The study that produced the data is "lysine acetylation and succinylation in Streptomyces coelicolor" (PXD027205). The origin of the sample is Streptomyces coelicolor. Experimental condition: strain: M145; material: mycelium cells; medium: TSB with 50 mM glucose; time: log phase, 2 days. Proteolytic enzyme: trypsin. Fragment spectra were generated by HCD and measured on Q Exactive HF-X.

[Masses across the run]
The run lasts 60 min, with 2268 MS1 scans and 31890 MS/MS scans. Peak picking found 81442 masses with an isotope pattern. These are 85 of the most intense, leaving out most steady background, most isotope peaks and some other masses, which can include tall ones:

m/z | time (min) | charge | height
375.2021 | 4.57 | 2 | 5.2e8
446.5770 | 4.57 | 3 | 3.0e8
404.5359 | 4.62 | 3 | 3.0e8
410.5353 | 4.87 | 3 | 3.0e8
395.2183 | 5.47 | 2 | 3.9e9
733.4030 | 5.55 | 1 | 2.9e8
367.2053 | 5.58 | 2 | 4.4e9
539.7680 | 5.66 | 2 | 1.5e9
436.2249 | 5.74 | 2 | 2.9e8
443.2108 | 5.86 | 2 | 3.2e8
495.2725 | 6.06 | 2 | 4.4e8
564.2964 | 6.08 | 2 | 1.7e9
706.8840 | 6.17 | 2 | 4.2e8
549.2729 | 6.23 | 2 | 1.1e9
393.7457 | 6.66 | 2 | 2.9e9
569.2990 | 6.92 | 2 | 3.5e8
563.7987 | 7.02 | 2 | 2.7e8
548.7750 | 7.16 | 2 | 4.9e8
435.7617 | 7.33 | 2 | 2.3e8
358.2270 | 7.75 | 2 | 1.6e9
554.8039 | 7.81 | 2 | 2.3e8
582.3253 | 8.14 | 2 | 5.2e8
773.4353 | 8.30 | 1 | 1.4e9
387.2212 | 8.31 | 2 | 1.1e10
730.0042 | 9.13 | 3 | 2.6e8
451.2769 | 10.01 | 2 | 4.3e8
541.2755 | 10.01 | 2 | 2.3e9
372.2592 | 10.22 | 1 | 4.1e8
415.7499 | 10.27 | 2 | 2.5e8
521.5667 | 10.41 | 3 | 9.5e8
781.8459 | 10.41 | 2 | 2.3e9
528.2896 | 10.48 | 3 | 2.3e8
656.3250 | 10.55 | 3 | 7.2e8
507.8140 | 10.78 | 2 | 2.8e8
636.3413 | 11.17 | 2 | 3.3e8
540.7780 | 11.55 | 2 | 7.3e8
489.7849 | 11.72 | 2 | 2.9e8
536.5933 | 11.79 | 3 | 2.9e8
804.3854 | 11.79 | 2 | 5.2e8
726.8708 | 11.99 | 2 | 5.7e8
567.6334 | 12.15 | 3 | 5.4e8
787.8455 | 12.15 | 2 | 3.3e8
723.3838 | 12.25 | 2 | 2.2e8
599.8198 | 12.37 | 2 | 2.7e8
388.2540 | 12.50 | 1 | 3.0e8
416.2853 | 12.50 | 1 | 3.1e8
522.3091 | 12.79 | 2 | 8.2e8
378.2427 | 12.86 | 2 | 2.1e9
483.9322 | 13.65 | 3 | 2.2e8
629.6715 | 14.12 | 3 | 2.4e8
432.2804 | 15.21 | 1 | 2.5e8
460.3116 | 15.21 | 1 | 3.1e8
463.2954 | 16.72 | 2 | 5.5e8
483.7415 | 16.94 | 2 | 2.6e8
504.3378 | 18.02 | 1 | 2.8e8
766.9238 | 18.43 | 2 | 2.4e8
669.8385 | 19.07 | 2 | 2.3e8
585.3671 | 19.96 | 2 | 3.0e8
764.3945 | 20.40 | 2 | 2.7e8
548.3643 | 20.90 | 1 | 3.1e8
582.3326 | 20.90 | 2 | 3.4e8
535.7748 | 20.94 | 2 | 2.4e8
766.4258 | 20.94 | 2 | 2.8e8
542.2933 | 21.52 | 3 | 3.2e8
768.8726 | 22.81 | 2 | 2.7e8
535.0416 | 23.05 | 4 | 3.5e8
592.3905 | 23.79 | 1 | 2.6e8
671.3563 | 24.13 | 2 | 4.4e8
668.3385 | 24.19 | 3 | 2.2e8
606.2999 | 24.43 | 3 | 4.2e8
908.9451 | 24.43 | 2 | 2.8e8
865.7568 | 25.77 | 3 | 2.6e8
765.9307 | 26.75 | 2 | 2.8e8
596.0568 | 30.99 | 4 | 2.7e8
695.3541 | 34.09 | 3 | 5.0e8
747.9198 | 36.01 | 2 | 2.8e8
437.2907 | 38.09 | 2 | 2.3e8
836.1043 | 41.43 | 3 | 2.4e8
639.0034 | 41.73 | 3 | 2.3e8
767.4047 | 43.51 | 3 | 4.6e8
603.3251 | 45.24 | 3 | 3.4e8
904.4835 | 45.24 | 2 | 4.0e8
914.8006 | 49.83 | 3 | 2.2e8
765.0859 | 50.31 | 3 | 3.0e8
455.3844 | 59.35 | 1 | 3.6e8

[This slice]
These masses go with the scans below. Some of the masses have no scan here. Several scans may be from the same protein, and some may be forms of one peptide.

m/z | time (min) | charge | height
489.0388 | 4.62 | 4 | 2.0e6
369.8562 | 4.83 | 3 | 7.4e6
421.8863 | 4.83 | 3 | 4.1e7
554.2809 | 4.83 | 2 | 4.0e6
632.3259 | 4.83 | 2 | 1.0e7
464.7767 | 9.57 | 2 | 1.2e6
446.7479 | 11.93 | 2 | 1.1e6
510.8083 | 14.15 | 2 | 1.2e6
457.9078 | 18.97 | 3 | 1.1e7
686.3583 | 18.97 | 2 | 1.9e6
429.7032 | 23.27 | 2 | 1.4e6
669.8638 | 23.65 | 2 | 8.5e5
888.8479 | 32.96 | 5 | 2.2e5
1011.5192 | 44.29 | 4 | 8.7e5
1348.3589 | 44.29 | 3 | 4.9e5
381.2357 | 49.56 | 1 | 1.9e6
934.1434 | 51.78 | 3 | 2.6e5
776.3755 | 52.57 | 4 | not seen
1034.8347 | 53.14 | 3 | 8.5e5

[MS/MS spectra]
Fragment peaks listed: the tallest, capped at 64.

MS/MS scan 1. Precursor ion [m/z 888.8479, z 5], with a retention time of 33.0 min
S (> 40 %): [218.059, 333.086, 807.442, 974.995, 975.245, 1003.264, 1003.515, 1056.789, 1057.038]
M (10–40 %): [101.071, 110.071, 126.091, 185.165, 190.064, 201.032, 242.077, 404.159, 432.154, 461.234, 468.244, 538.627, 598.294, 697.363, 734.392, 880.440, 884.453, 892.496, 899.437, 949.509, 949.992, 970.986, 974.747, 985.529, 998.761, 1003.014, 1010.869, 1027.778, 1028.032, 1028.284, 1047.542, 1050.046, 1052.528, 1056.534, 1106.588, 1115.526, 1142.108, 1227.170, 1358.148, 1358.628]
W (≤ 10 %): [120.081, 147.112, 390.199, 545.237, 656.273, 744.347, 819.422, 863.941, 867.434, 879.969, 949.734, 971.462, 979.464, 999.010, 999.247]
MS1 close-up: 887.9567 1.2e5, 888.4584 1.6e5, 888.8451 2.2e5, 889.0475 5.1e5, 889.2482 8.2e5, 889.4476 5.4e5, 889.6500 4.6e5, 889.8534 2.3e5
Labelled peaks: 147.11 y1, 390.20 y3, 461.23 y4, 598.29 y5, 697.36 y6, 807.44 y15^2, 538.63 y15^3, 892.50 y17^2, 985.53 y19^2, 1050.05 y20^2, 1106.59 y21^2, 1142.11 y22^2, 1227.17 y23^2, 1010.87 y28^3, 218.06 b2, 333.09 b3, 432.15 b4, 545.24 b5, 656.27 b11^2, 190.06 a2, 404.16 a4, 101.07 immonium Q, 110.07 immonium H, 120.08 immonium F, 126.09 immonium K(ac)-NH3
Rank 1: GC(+57.02)DVITFDHEHVPTEHLK(+42.01)ALEADGIPVRPGPEALVHAQDK
Est. probability: 90%
Other possibilities: nothing close
Protein: N5-carboxyaminoimidazole ribonucleotide synthase (purK, Q8CJX8)

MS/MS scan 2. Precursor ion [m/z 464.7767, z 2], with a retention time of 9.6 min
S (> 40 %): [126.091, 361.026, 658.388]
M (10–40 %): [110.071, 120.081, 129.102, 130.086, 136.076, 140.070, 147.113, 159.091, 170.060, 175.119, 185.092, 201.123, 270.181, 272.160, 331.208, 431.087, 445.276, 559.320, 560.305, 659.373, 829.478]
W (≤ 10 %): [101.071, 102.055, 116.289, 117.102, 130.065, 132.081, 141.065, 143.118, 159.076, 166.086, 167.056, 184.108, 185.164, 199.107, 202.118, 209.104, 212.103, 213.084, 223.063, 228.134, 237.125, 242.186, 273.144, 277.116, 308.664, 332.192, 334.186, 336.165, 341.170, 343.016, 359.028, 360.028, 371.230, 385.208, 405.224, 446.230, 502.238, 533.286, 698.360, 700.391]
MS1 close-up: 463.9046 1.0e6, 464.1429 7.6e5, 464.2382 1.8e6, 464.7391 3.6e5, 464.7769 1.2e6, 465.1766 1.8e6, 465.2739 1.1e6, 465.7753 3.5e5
Labelled peaks: 147.11 y1, 332.19 y3, 445.28 y4, 560.31 y5, 659.37 y6, 829.48 y7, 270.18 b2, 129.10 y1-H2O, 130.09 y1-NH3, 242.19 a2, 101.07 immonium Q, 126.09 immonium K(ac)-NH3, 143.12 immonium K(ac)
Rank 1: VK(+42.01)VDLGQK
Est. probability: 99%
Other possibilities: nothing close
Protein: ParB (parB, Q9RFM2)

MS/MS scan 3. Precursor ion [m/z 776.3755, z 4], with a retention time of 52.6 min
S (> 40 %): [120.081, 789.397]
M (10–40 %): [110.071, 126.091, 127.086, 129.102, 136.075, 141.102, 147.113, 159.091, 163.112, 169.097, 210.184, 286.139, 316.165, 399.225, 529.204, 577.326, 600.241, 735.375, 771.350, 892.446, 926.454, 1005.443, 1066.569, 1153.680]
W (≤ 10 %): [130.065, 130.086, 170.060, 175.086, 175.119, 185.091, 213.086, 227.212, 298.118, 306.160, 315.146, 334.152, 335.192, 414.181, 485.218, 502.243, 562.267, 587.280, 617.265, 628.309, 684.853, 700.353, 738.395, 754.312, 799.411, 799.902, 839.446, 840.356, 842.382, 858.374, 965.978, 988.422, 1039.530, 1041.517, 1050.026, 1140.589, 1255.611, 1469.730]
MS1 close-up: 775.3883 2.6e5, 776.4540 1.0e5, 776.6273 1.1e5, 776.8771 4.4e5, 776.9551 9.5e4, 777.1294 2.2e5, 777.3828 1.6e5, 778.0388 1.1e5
Labelled peaks: 147.11 y1, 335.19 y3, 577.33 y5, 789.40 y7, 926.45 y8, 1039.53 y9, 1140.59 y10, 1255.61 y11, 628.31 y11^2, 684.85 y12^2, 1469.73 y13, 735.38 y13^2, 799.41 y14^2, 892.45 y15^2, 965.98 y16^2, 1050.03 y18^2, 700.35 y18^3, 213.09 b2, 529.20 b5, 600.24 b6, 129.10 y1-H2O, 130.09 y1-NH3, 1041.52 y18-NH3^2, 840.36 b8-NH3, 185.09 a2, 141.10 PA-CO internal, 169.10 PA internal, 306.16 FW-CO internal, 315.15 WQ internal, 316.17 FPA internal, 334.15 FW internal, 414.18 PGC(+57.02)V internal, 485.22 PGC(+57.02)VA internal, 502.24 PAFW internal, 110.07 immonium H, 120.08 immonium F, 126.09 immonium K(ac)-NH3, 159.09 immonium W
Rank 1: DPGC(+57.02)VAK(+42.01)SFPAFWQTLDTLHPDLESTK
Est. probability: 99%
Other possibilities: nothing close
Protein: 3-phosphoshikimate 1-carboxyvinyltransferase 2 (aroA2, Q9L213)

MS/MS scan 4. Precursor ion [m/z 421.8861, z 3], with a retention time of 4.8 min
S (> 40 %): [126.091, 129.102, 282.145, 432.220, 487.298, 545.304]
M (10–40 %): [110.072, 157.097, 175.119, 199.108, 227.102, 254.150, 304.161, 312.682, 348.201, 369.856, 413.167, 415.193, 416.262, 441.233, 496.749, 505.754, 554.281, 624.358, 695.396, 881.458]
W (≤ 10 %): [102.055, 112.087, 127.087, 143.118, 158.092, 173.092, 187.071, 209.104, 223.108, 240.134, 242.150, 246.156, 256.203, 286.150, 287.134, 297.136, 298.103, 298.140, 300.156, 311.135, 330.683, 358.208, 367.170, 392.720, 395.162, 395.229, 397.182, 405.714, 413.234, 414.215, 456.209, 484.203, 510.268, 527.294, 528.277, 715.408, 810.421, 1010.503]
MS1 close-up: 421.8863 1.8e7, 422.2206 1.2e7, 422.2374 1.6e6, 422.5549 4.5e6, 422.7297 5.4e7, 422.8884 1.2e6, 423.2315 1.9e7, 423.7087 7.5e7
Labelled peaks: 175.12 y1, 246.16 y2, 416.26 y3, 487.30 y4, 624.36 y5, 312.68 y5^2, 695.40 y6, 348.20 y6^2, 810.42 y7, 405.71 y7^2, 881.46 y8, 441.23 y8^2, 1010.50 y9, 505.75 y9^2, 554.28 y10^2, 369.86 y10^3, 157.10 b2, 254.15 b3, 158.09 y1-NH3, 496.75 y9-H2O^2, 129.10 a2, 187.07 AD internal, 199.11 PE-CO internal, 209.10 AH internal, 227.10 PE internal, 242.15 AK(+42.01) internal, 298.14 PEA internal, 413.17 PEAD internal, 484.20 PEADA internal, 102.06 immonium E, 110.07 immonium H, 112.09 immonium R-NH3, 126.09 immonium K(ac)-NH3, 143.12 immonium K(ac)
Rank 1: GVPEADAHAK(+42.01)AR
Est. probability: 99%
Other possibilities: nothing close
Protein: Acetyltransferase (SCO1545, Q8CK25)

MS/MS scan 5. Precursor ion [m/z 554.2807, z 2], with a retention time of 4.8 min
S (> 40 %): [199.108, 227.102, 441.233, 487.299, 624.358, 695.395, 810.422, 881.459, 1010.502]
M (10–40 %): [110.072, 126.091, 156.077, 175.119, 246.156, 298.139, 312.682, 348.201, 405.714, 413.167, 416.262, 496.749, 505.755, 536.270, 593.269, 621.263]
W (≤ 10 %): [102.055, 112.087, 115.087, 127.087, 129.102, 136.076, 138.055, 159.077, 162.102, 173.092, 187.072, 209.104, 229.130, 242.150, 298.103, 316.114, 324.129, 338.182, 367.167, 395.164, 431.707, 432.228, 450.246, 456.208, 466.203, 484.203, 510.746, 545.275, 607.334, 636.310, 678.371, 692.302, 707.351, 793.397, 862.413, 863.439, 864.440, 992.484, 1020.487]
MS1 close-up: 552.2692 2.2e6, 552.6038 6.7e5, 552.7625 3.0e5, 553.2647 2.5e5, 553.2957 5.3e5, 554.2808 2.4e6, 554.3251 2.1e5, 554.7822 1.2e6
Relative to scan 4, the neutral mass is about 156.09 Da lighter. The two peak together, so the shorter may have broken off the longer in the ion source. The peaks in common include scan 4's y6, y6^2, y7, y7^2, y8, y8^2, y9 and y9^2.
Labelled peaks: 175.12 y1, 246.16 y2, 416.26 y3, 487.30 y4, 624.36 y5, 312.68 y5^2, 695.40 y6, 348.20 y6^2, 810.42 y7, 405.71 y7^2, 881.46 y8, 441.23 y8^2, 1010.50 y9, 505.76 y9^2, 227.10 b2, 298.14 b3, 413.17 b4, 484.20 b5, 621.26 b6, 692.30 b7, 862.41 b8, 431.71 b8^2, 229.13 y2-NH3, 607.33 y5-NH3, 678.37 y6-NH3, 793.40 y7-NH3, 864.44 y8-NH3, 432.23 y8-H2O^2, 992.48 y9-H2O, 496.75 y9-H2O^2, 199.11 a2, 456.21 a5, 593.27 a6, 545.28 parent-H2O^2, 159.08 AD-CO internal, 187.07 AD internal, 209.10 AH internal, 242.15 AK(+42.01) internal, 298.10 EAD-H2O internal, 316.11 EAD internal, 324.13 DAH internal, 450.25 AHAK(+42.01) internal, 102.06 immonium E, 110.07 immonium H, 112.09 immonium R-NH3, 126.09 immonium K(ac)-NH3
Rank 1: PEADAHAK(+42.01)AR
Est. probability: 99%
Other possibilities: nothing close
Protein: Acetyltransferase (SCO1545, Q8CK25)

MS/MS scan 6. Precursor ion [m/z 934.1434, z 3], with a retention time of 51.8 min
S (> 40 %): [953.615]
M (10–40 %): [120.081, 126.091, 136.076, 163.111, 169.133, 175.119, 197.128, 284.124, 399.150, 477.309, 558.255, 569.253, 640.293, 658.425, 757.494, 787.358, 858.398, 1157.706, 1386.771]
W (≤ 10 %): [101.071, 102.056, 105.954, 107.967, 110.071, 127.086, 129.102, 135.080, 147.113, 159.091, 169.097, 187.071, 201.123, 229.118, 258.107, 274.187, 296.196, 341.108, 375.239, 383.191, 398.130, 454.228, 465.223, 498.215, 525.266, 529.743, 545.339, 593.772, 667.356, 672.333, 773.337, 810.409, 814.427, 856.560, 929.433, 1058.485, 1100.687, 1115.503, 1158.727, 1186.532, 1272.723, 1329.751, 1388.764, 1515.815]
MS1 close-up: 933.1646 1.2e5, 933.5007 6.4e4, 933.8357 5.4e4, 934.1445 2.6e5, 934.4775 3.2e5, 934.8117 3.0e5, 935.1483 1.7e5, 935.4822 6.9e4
Labelled peaks: 175.12 y1, 274.19 y2, 375.24 y3, 545.34 y4, 658.43 y5, 757.49 y6, 856.56 y7, 953.62 y8, 477.31 y8^2, 1100.69 y9, 1157.71 y10, 1272.72 y11, 1329.75 y12, 1386.77 y13, 1515.82 y14, 284.12 b3, 399.15 b4, 498.22 b5, 569.25 b6, 640.29 b7, 787.36 b8, 858.40 b9, 929.43 b10, 1058.49 b11, 1115.50 b12, 1186.53 b13, 169.10 PA internal, 169.13 PV-CO internal, 187.07 AD internal, 197.13 PV internal, 201.12 TV internal, 229.12 VE internal, 258.11 AEG internal, 296.20 PVV internal, 383.19 PADV internal, 454.23 PADVA internal, 525.27 PADVAA internal, 102.06 immonium E, 120.08 immonium F, 126.09 immonium K(ac)-NH3
Rank 1: DPADVAAFAAEGAVEGGDGFPVVLK(+42.01)TVR
Est. probability: 98%
Other possibilities: nothing close
Protein: N5-carboxyaminoimidazole ribonucleotide synthase (purK, Q8CJX8)

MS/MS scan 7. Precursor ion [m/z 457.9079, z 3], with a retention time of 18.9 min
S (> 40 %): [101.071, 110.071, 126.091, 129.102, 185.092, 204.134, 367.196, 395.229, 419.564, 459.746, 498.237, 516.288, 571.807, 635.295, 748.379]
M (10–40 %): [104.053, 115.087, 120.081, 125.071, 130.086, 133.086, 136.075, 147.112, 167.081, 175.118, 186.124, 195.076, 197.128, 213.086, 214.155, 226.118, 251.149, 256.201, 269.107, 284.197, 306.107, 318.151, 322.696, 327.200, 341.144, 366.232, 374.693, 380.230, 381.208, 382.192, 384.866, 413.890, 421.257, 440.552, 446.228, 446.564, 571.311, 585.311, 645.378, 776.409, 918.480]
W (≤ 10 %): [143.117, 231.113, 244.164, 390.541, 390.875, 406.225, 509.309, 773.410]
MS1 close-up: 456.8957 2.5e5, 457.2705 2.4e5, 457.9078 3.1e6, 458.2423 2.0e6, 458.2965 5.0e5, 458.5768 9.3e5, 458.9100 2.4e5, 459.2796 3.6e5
Labelled peaks: 147.11 y1, 204.13 y2, 367.20 y3, 498.24 y4, 635.30 y5, 318.15 y5^2, 748.38 y6, 374.69 y6^2, 918.48 y7, 459.75 y7^2, 516.29 y8^2, 419.56 y10^3, 213.09 b2, 341.14 b3, 129.10 y1-H2O, 130.09 y1-NH3, 186.12 y2-H2O, 571.81 y9-NH3^2, 195.08 b2-H2O, 185.09 a2, 226.12 PQ internal, 251.15 IH internal, 256.20 LK(+42.01)-CO internal, 269.11 HM internal, 284.20 LK(+42.01) internal, 382.19 IHM internal, 421.26 K(+42.01)IH internal, 509.31 PQLK(+42.01) internal, 101.07 immonium Q, 104.05 immonium M, 110.07 immonium H, 126.09 immonium K(ac)-NH3, 136.08 immonium Y, 143.12 immonium K(ac)
Rank 1: DPQLK(+42.01)IHMYGK
Est. probability: 99%
Other possibilities: nothing close
Protein: N5-carboxyaminoimidazole ribonucleotide synthase (purK, Q8CJX8)

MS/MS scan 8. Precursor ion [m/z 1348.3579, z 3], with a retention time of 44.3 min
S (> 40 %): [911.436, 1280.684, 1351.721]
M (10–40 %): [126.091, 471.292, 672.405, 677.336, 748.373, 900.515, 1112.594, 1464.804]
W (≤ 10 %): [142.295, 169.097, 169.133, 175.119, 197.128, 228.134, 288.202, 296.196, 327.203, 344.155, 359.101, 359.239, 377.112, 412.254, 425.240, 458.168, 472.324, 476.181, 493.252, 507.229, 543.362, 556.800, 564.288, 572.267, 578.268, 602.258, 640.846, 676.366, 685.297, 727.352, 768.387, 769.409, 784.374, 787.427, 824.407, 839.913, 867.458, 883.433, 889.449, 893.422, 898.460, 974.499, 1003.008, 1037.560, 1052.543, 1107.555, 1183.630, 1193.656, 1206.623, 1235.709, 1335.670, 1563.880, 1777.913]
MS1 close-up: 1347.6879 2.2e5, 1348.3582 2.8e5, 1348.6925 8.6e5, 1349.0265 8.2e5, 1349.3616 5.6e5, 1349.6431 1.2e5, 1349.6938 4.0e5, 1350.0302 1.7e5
Labelled peaks: 175.12 y1, 288.20 y2, 359.24 y3, 472.32 y4, 543.36 y5, 672.41 y6, 787.43 y7, 900.52 y8, 1112.59 y10, 556.80 y10^2, 1183.63 y11, 1280.68 y12, 640.85 y12^2, 1351.72 y13, 676.37 y13^2, 1464.80 y14, 1563.88 y15, 507.23 b5, 578.27 b6, 677.34 b7, 748.37 b8, 911.44 b9, 1107.56 b11, 1206.62 b12, 1335.67 b13, 839.91 b16^2, 889.45 b17^2, 974.50 b18^2, 1003.01 b19^2, 1052.54 b20^2, 893.42 b9-H2O, 169.10 AP internal, 169.13 PV-CO internal, 197.13 PV internal, 228.13 QV internal, 296.20 PVV internal, 327.20 VK(+42.01)G internal, 344.16 SQQ internal, 359.10 C(+57.02)DT-H2O internal, 377.11 C(+57.02)DT internal, 425.24 PVVE internal, 476.18 VC(+57.02)DT internal, 126.09 immonium K(ac)-NH3
Rank 1: SPHGQAVAYPVVESQQVK(+42.01)GVC(+57.02)DTVIAPAPDLDEALALR
Est. probability: 99%
Other possibilities: nothing close
Protein: N5-carboxyaminoimidazole ribonucleotide synthase (purK, Q8CJX8)

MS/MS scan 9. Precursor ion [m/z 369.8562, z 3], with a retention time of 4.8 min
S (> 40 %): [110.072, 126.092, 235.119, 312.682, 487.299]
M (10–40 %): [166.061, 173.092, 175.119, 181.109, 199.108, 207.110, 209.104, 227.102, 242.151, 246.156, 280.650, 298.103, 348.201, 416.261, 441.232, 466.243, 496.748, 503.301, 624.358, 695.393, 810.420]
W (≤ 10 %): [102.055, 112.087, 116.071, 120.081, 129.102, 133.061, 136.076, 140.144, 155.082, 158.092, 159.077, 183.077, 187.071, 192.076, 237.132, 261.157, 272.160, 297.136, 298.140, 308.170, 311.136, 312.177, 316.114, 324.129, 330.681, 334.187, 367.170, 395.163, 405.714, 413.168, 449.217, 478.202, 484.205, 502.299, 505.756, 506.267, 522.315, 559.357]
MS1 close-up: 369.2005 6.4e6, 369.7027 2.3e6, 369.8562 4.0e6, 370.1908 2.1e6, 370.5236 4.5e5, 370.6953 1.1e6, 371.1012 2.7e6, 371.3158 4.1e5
The same neutral mass as scan 5, at another charge and at about the same time. Shared peaks include that scan's y5, y5^2, y6, y6^2, y7, y7^2, y8^2 and y9^2.
Labelled peaks: 175.12 y1, 246.16 y2, 416.26 y3, 487.30 y4, 624.36 y5, 312.68 y5^2, 695.39 y6, 348.20 y6^2, 810.42 y7, 405.71 y7^2, 441.23 y8^2, 505.76 y9^2, 227.10 b2, 298.14 b3, 413.17 b4, 484.21 b5, 311.14 b6^2, 158.09 y1-NH3, 496.75 y9-H2O^2, 199.11 a2, 159.08 AD-CO internal, 181.11 AH-CO internal, 187.07 AD internal, 209.10 AH internal, 242.15 AK(+42.01) internal, 298.10 EAD-H2O internal, 316.11 EAD internal, 324.13 DAH internal, 102.06 immonium E, 110.07 immonium H, 112.09 immonium R-NH3, 126.09 immonium K(ac)-NH3
Rank 1: PEADAHAK(+42.01)AR
Est. probability: 99%
Other possibilities: nothing close
Protein: Acetyltransferase (SCO1545, Q8CK25)

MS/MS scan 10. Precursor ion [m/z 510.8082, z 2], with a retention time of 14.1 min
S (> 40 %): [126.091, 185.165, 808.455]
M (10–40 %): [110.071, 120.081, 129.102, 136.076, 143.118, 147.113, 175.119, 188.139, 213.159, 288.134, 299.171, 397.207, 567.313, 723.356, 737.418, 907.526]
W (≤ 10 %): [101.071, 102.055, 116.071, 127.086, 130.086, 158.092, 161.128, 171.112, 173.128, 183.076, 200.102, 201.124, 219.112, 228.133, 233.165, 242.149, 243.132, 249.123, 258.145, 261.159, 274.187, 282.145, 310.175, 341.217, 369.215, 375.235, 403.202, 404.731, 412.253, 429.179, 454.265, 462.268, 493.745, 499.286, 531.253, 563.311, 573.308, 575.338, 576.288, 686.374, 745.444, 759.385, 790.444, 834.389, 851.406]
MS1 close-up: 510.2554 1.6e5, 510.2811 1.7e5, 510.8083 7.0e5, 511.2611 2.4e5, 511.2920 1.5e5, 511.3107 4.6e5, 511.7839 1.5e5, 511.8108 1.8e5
Labelled peaks: 147.11 y1, 310.18 y2, 397.21 y3, 567.31 y5, 737.42 y6, 369.22 y6^2, 808.46 y7, 404.73 y7^2, 907.53 y8, 454.27 y8^2, 213.16 b2, 129.10 y1-H2O, 130.09 y1-NH3, 790.44 y7-H2O, 185.17 a2, 171.11 VA internal, 173.13 LS-CO internal, 201.12 LS internal, 228.13 K(+42.01)G internal, 242.15 AK(+42.01) internal, 258.15 GLS internal, 299.17 AK(+42.01)G internal, 341.22 VAK(+42.01) internal, 412.25 AK(+42.01)GL internal, 126.09 immonium K(ac)-NH3, 136.08 immonium Y, 143.12 immonium K(ac)
Rank 1: LVAK(+42.01)GLSYK
Est. probability: 99%
Other possibilities: nothing close
Protein: Two-component system regulator (SCO2120, Q9S2M4)

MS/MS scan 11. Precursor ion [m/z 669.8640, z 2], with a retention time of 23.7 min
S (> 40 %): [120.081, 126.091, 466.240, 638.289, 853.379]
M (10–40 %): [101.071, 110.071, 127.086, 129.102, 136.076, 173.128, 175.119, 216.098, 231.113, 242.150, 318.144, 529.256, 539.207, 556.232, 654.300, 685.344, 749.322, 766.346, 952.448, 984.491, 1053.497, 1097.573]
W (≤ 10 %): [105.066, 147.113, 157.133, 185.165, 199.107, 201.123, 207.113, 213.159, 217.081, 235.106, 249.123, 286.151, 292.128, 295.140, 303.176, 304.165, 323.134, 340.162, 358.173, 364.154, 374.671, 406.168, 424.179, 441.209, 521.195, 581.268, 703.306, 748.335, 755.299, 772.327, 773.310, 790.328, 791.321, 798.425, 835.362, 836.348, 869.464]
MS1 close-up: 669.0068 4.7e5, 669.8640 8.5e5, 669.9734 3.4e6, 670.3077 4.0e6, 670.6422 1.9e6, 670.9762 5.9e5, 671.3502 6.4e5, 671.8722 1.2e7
Labelled peaks: 175.12 y1, 529.26 y4, 685.34 y6, 798.43 y7, 869.46 y8, 984.49 y9, 1097.57 y10, 242.15 b2, 126.09 immonium K(ac)-NH3
Rank 1: AK(+42.01)LDAIGVPC(+57.02)PR
Est. probability: 90%
Other possibilities: nothing close
Protein: N5-carboxyaminoimidazole ribonucleotide synthase (purK, Q8CJX8)

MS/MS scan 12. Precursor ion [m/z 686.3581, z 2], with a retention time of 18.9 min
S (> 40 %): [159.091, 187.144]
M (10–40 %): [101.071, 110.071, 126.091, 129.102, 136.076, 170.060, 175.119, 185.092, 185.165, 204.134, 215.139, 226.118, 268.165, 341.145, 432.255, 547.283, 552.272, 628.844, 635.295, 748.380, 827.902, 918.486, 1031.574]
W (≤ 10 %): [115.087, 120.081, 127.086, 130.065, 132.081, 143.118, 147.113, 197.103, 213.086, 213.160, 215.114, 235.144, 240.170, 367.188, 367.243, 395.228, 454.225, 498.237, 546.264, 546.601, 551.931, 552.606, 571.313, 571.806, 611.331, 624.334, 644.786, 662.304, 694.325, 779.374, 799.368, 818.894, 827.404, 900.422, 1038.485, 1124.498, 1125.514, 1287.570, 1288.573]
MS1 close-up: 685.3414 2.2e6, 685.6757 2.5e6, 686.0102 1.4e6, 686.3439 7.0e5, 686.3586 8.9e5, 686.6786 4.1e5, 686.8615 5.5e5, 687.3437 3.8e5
The same neutral mass as scan 7, at another charge and at about the same time. Recurring here: scan 7's b2, b3, y1, y2, y4, y5, y6 and y7.
Labelled peaks: 147.11 y1, 204.13 y2, 498.24 y4, 635.30 y5, 748.38 y6, 918.49 y7, 1031.57 y8, 628.84 y10^2, 213.09 b2, 341.15 b3, 454.23 b4, 624.33 b5, 129.10 y1-H2O, 571.81 y9-NH3^2, 185.09 a2, 101.07 immonium Q, 110.07 immonium H, 126.09 immonium K(ac)-NH3, 136.08 immonium Y, 143.12 immonium K(ac)
Rank 1: DPQLK(+42.01)IHMYGK
Est. probability: 99%
Other possibilities: nothing close
Protein: N5-carboxyaminoimidazole ribonucleotide synthase (purK, Q8CJX8)

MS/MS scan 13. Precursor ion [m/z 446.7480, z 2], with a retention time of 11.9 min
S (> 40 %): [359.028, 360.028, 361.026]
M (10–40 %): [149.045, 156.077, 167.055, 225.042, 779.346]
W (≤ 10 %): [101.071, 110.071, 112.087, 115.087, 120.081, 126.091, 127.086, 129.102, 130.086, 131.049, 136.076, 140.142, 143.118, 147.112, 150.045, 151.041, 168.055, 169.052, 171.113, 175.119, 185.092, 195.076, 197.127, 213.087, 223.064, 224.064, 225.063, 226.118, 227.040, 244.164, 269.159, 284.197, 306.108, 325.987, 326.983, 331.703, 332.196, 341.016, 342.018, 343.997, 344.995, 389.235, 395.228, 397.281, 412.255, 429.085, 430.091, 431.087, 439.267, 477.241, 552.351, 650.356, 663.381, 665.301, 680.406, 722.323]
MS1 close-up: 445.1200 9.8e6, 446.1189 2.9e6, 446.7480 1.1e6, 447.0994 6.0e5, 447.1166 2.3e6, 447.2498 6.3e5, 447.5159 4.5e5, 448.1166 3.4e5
Against scan 12, the neutral mass is about 479.22 Da lighter. Recurring here: that scan's b2. Moved by the same mass, divided by the ion's charge: that scan's y5 to 156.08 (y1 here), y6 to 269.16 (y2 here), y7 to 439.27 (y3 here), y8 to 552.35 (y4 here), y10^2 to 389.24 (y6^2 here).
Labelled peaks: 156.08 y1, 269.16 y2, 439.27 y3, 552.35 y4, 680.41 y5, 389.24 y6^2, 213.09 b2, 663.38 y5-NH3, 332.20 y5-NH3^2, 195.08 b2-H2O, 185.09 a2, 101.07 immonium Q, 110.07 immonium H, 126.09 immonium K(ac)-NH3, 143.12 immonium K(ac)
Rank 1: DPQLK(+42.01)IH
Est. probability: 90%
Other possibilities: nothing close
Protein: N5-carboxyaminoimidazole ribonucleotide synthase (purK, Q8CJX8)

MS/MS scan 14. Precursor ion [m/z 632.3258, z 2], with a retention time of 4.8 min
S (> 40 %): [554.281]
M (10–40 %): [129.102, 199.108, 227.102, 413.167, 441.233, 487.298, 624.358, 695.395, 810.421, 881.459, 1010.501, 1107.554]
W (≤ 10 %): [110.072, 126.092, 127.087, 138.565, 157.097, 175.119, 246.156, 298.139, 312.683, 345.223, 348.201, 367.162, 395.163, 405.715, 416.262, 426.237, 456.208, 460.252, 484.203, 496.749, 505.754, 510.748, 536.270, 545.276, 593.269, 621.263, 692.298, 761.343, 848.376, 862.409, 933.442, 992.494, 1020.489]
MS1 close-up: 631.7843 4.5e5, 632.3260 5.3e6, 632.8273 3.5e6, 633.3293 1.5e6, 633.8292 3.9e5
The same neutral mass as scan 4, in a different charge state and at about the same time. Shared peaks include that scan's y6^2, y7, y7^2, y8, y8^2, y9, y9^2 and y10^2.
Labelled peaks: 175.12 y1, 246.16 y2, 416.26 y3, 487.30 y4, 624.36 y5, 695.40 y6, 348.20 y6^2, 810.42 y7, 405.72 y7^2, 881.46 y8, 441.23 y8^2, 1010.50 y9, 505.75 y9^2, 1107.55 y10, 554.28 y10^2, 157.10 b2, 992.49 y9-H2O, 496.75 y9-H2O^2, 536.27 b11-H2O^2, 129.10 a2, 199.11 PE-CO internal, 227.10 PE internal, 298.14 PEA internal, 413.17 PEAD internal, 484.20 PEADA internal, 621.26 PEADAH internal, 110.07 immonium H, 126.09 immonium K(ac)-NH3
Rank 1: GVPEADAHAK(+42.01)AR
Est. probability: 99%
Other possibilities: nothing close
Protein: Acetyltransferase (SCO1545, Q8CK25)

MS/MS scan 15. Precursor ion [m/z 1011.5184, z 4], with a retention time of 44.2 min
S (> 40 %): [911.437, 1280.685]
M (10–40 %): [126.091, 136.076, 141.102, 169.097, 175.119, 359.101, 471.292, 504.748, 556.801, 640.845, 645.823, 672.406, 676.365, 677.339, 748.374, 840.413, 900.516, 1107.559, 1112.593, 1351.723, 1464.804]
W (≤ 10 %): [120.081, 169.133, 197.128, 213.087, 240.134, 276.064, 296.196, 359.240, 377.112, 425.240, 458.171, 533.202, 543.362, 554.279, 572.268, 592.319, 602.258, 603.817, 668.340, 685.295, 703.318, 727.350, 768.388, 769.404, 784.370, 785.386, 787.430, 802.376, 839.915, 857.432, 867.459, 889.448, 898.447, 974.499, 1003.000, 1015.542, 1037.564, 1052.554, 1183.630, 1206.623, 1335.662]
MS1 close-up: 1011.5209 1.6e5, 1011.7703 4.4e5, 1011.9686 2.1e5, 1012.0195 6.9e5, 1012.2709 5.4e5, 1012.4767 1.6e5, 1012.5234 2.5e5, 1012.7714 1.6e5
Same neutral mass as scan 8, at another charge and at about the same time. Shared peaks include scan 8's y10, y10^2, y11, y12, y12^2, y13, y13^2 and y14.
Labelled peaks: 175.12 y1, 359.24 y3, 543.36 y5, 672.41 y6, 787.43 y7, 900.52 y8, 1015.54 y9, 1112.59 y10, 556.80 y10^2, 1183.63 y11, 592.32 y11^2, 1280.69 y12, 640.85 y12^2, 1351.72 y13, 676.37 y13^2, 1464.80 y14, 677.34 b7, 748.37 b8, 911.44 b9, 504.75 b10^2, 1107.56 b11, 554.28 b11^2, 1206.62 b12, 603.82 b12^2, 1335.66 b13, 668.34 b13^2, 839.92 b16^2, 889.45 b17^2, 974.50 b18^2, 1052.55 b20^2, 141.10 AP-CO internal, 169.10 AP internal, 169.13 PV-CO internal, 197.13 PV internal, 213.09 PD internal, 240.13 APA internal, 276.06 C(+57.02)D internal, 296.20 PVV internal, 359.10 C(+57.02)DT-H2O internal, 377.11 C(+57.02)DT internal, 425.24 PVVE internal, 126.09 immonium K(ac)-NH3, 136.08 immonium Y, 840.41 b16^2 iso1
Rank 1: SPHGQAVAYPVVESQQVK(+42.01)GVC(+57.02)DTVIAPAPDLDEALALR
Est. probability: 99%
Other possibilities: nothing close
Protein: N5-carboxyaminoimidazole ribonucleotide synthase (purK, Q8CJX8)

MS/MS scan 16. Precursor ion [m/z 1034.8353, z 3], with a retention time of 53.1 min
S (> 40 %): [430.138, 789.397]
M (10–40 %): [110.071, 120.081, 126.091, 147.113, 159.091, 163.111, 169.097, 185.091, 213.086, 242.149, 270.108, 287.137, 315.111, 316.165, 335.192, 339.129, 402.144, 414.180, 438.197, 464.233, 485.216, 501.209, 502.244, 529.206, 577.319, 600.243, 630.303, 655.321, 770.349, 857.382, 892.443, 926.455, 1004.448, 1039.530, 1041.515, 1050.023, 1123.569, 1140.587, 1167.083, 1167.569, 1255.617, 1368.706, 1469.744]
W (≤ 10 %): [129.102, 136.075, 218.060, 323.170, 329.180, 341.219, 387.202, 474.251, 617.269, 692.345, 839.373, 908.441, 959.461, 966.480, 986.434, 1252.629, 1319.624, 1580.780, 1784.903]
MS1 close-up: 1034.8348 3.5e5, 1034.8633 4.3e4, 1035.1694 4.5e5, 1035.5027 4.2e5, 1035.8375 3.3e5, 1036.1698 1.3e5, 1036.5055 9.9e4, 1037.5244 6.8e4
Same neutral mass as scan 3, in a different charge state. Shared peaks include that scan's y7, y8, y9, y10, y11, y13, y15^2 and y18^2.
Labelled peaks: 147.11 y1, 335.19 y3, 464.23 y4, 577.32 y5, 692.35 y6, 789.40 y7, 926.46 y8, 1039.53 y9, 1140.59 y10, 1255.62 y11, 1368.71 y12, 1469.74 y13, 892.44 y15^2, 1050.02 y18^2, 1167.08 y20^2, 213.09 b2, 270.11 b3, 430.14 b4, 529.21 b5, 600.24 b6, 770.35 b7, 857.38 b8, 1004.45 b9, 129.10 y1-H2O, 908.44 y8-H2O, 1580.78 y14-NH3, 1041.52 y18-NH3^2, 839.37 b8-H2O, 986.43 b9-H2O, 185.09 a2, 402.14 a4, 501.21 a5, 169.10 PA internal, 218.06 GC(+57.02) internal, 242.15 AK(+42.01) internal, 315.11 PGC(+57.02) internal, 316.17 FPA internal, 329.18 AK(+42.01)S internal, 341.22 VAK(+42.01) internal, 414.18 PGC(+57.02)V internal, 485.22 PGC(+57.02)VA internal, 502.24 PAFW internal, 630.30 PAFWQ internal, 655.32 PGC(+57.02)VAK(+42.01) internal, 110.07 immonium H, 120.08 immonium F, 126.09 immonium K(ac)-NH3, 159.09 immonium W
Rank 1: DPGC(+57.02)VAK(+42.01)SFPAFWQTLDTLHPDLESTK
Est. probability: 95%
Other possibilities: nothing close
Protein: 3-phosphoshikimate 1-carboxyvinyltransferase 2 (aroA2, Q9L213)

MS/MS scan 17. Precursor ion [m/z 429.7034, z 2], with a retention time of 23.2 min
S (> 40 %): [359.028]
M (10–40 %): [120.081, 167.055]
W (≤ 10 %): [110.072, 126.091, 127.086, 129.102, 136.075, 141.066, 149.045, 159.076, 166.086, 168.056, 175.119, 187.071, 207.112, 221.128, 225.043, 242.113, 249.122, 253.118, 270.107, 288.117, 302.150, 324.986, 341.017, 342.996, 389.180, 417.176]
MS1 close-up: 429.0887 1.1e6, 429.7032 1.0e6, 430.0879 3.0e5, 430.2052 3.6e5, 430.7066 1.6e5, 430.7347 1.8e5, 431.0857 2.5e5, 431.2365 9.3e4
Labelled peaks: no ion series assigned
Rank 1: unidentified

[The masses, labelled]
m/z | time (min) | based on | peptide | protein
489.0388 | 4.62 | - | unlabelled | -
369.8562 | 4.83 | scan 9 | PEADAHAK(+42.01)AR | Acetyltransferase (Q8CK25)
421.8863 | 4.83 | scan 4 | GVPEADAHAK(+42.01)AR | Acetyltransferase (Q8CK25)
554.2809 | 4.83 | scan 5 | PEADAHAK(+42.01)AR | Acetyltransferase (Q8CK25)
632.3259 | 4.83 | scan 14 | GVPEADAHAK(+42.01)AR | Acetyltransferase (Q8CK25)
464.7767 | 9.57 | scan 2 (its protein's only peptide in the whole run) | VK(+42.01)VDLGQK | parB (rests on one peptide)
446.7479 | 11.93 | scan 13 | DPQLK(+42.01)IH | purK
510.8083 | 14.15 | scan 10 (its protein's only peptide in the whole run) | LVAK(+42.01)GLSYK | Two-component system regulator (Q9S2M4) (rests on one peptide)
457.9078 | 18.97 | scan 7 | DPQLK(+42.01)IHMYGK | purK
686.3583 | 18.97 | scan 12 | DPQLK(+42.01)IHMYGK | purK
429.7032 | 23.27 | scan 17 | unlabelled | -
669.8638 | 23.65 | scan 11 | AK(+42.01)LDAIGVPC(+57.02)PR | purK
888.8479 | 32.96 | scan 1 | GC(+57.02)DVITFDHEHVPTEHLK(+42.01)ALEADGIPVRPGPEALVHAQDK | purK
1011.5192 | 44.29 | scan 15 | SPHGQAVAYPVVESQQVK(+42.01)GVC(+57.02)DTVIAPAPDLDEALALR | purK
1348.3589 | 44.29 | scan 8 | SPHGQAVAYPVVESQQVK(+42.01)GVC(+57.02)DTVIAPAPDLDEALALR | purK
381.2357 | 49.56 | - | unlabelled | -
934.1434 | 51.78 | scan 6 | DPADVAAFAAEGAVEGGDGFPVVLK(+42.01)TVR | purK
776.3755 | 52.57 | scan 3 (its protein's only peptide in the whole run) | DPGC(+57.02)VAK(+42.01)SFPAFWQTLDTLHPDLESTK | aroA2 (rests on one peptide)
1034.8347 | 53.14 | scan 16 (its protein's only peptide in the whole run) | DPGC(+57.02)VAK(+42.01)SFPAFWQTLDTLHPDLESTK | aroA2 (rests on one peptide)

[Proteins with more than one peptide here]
- Scans 1, 6, 7, 8, 11, 12, 13 and 15: 6 peptides of N5-carboxyaminoimidazole ribonucleotide synthase (purK, Q8CJX8). These scans cover residues 91-130, 135-146, 152-179, 225-262 and 363-373 of its 411 residues.
- Scans 4, 5, 9 and 14: 2 peptides of Acetyltransferase (SCO1545, Q8CK25). These scans cover residues 156-167 of its 275 residues.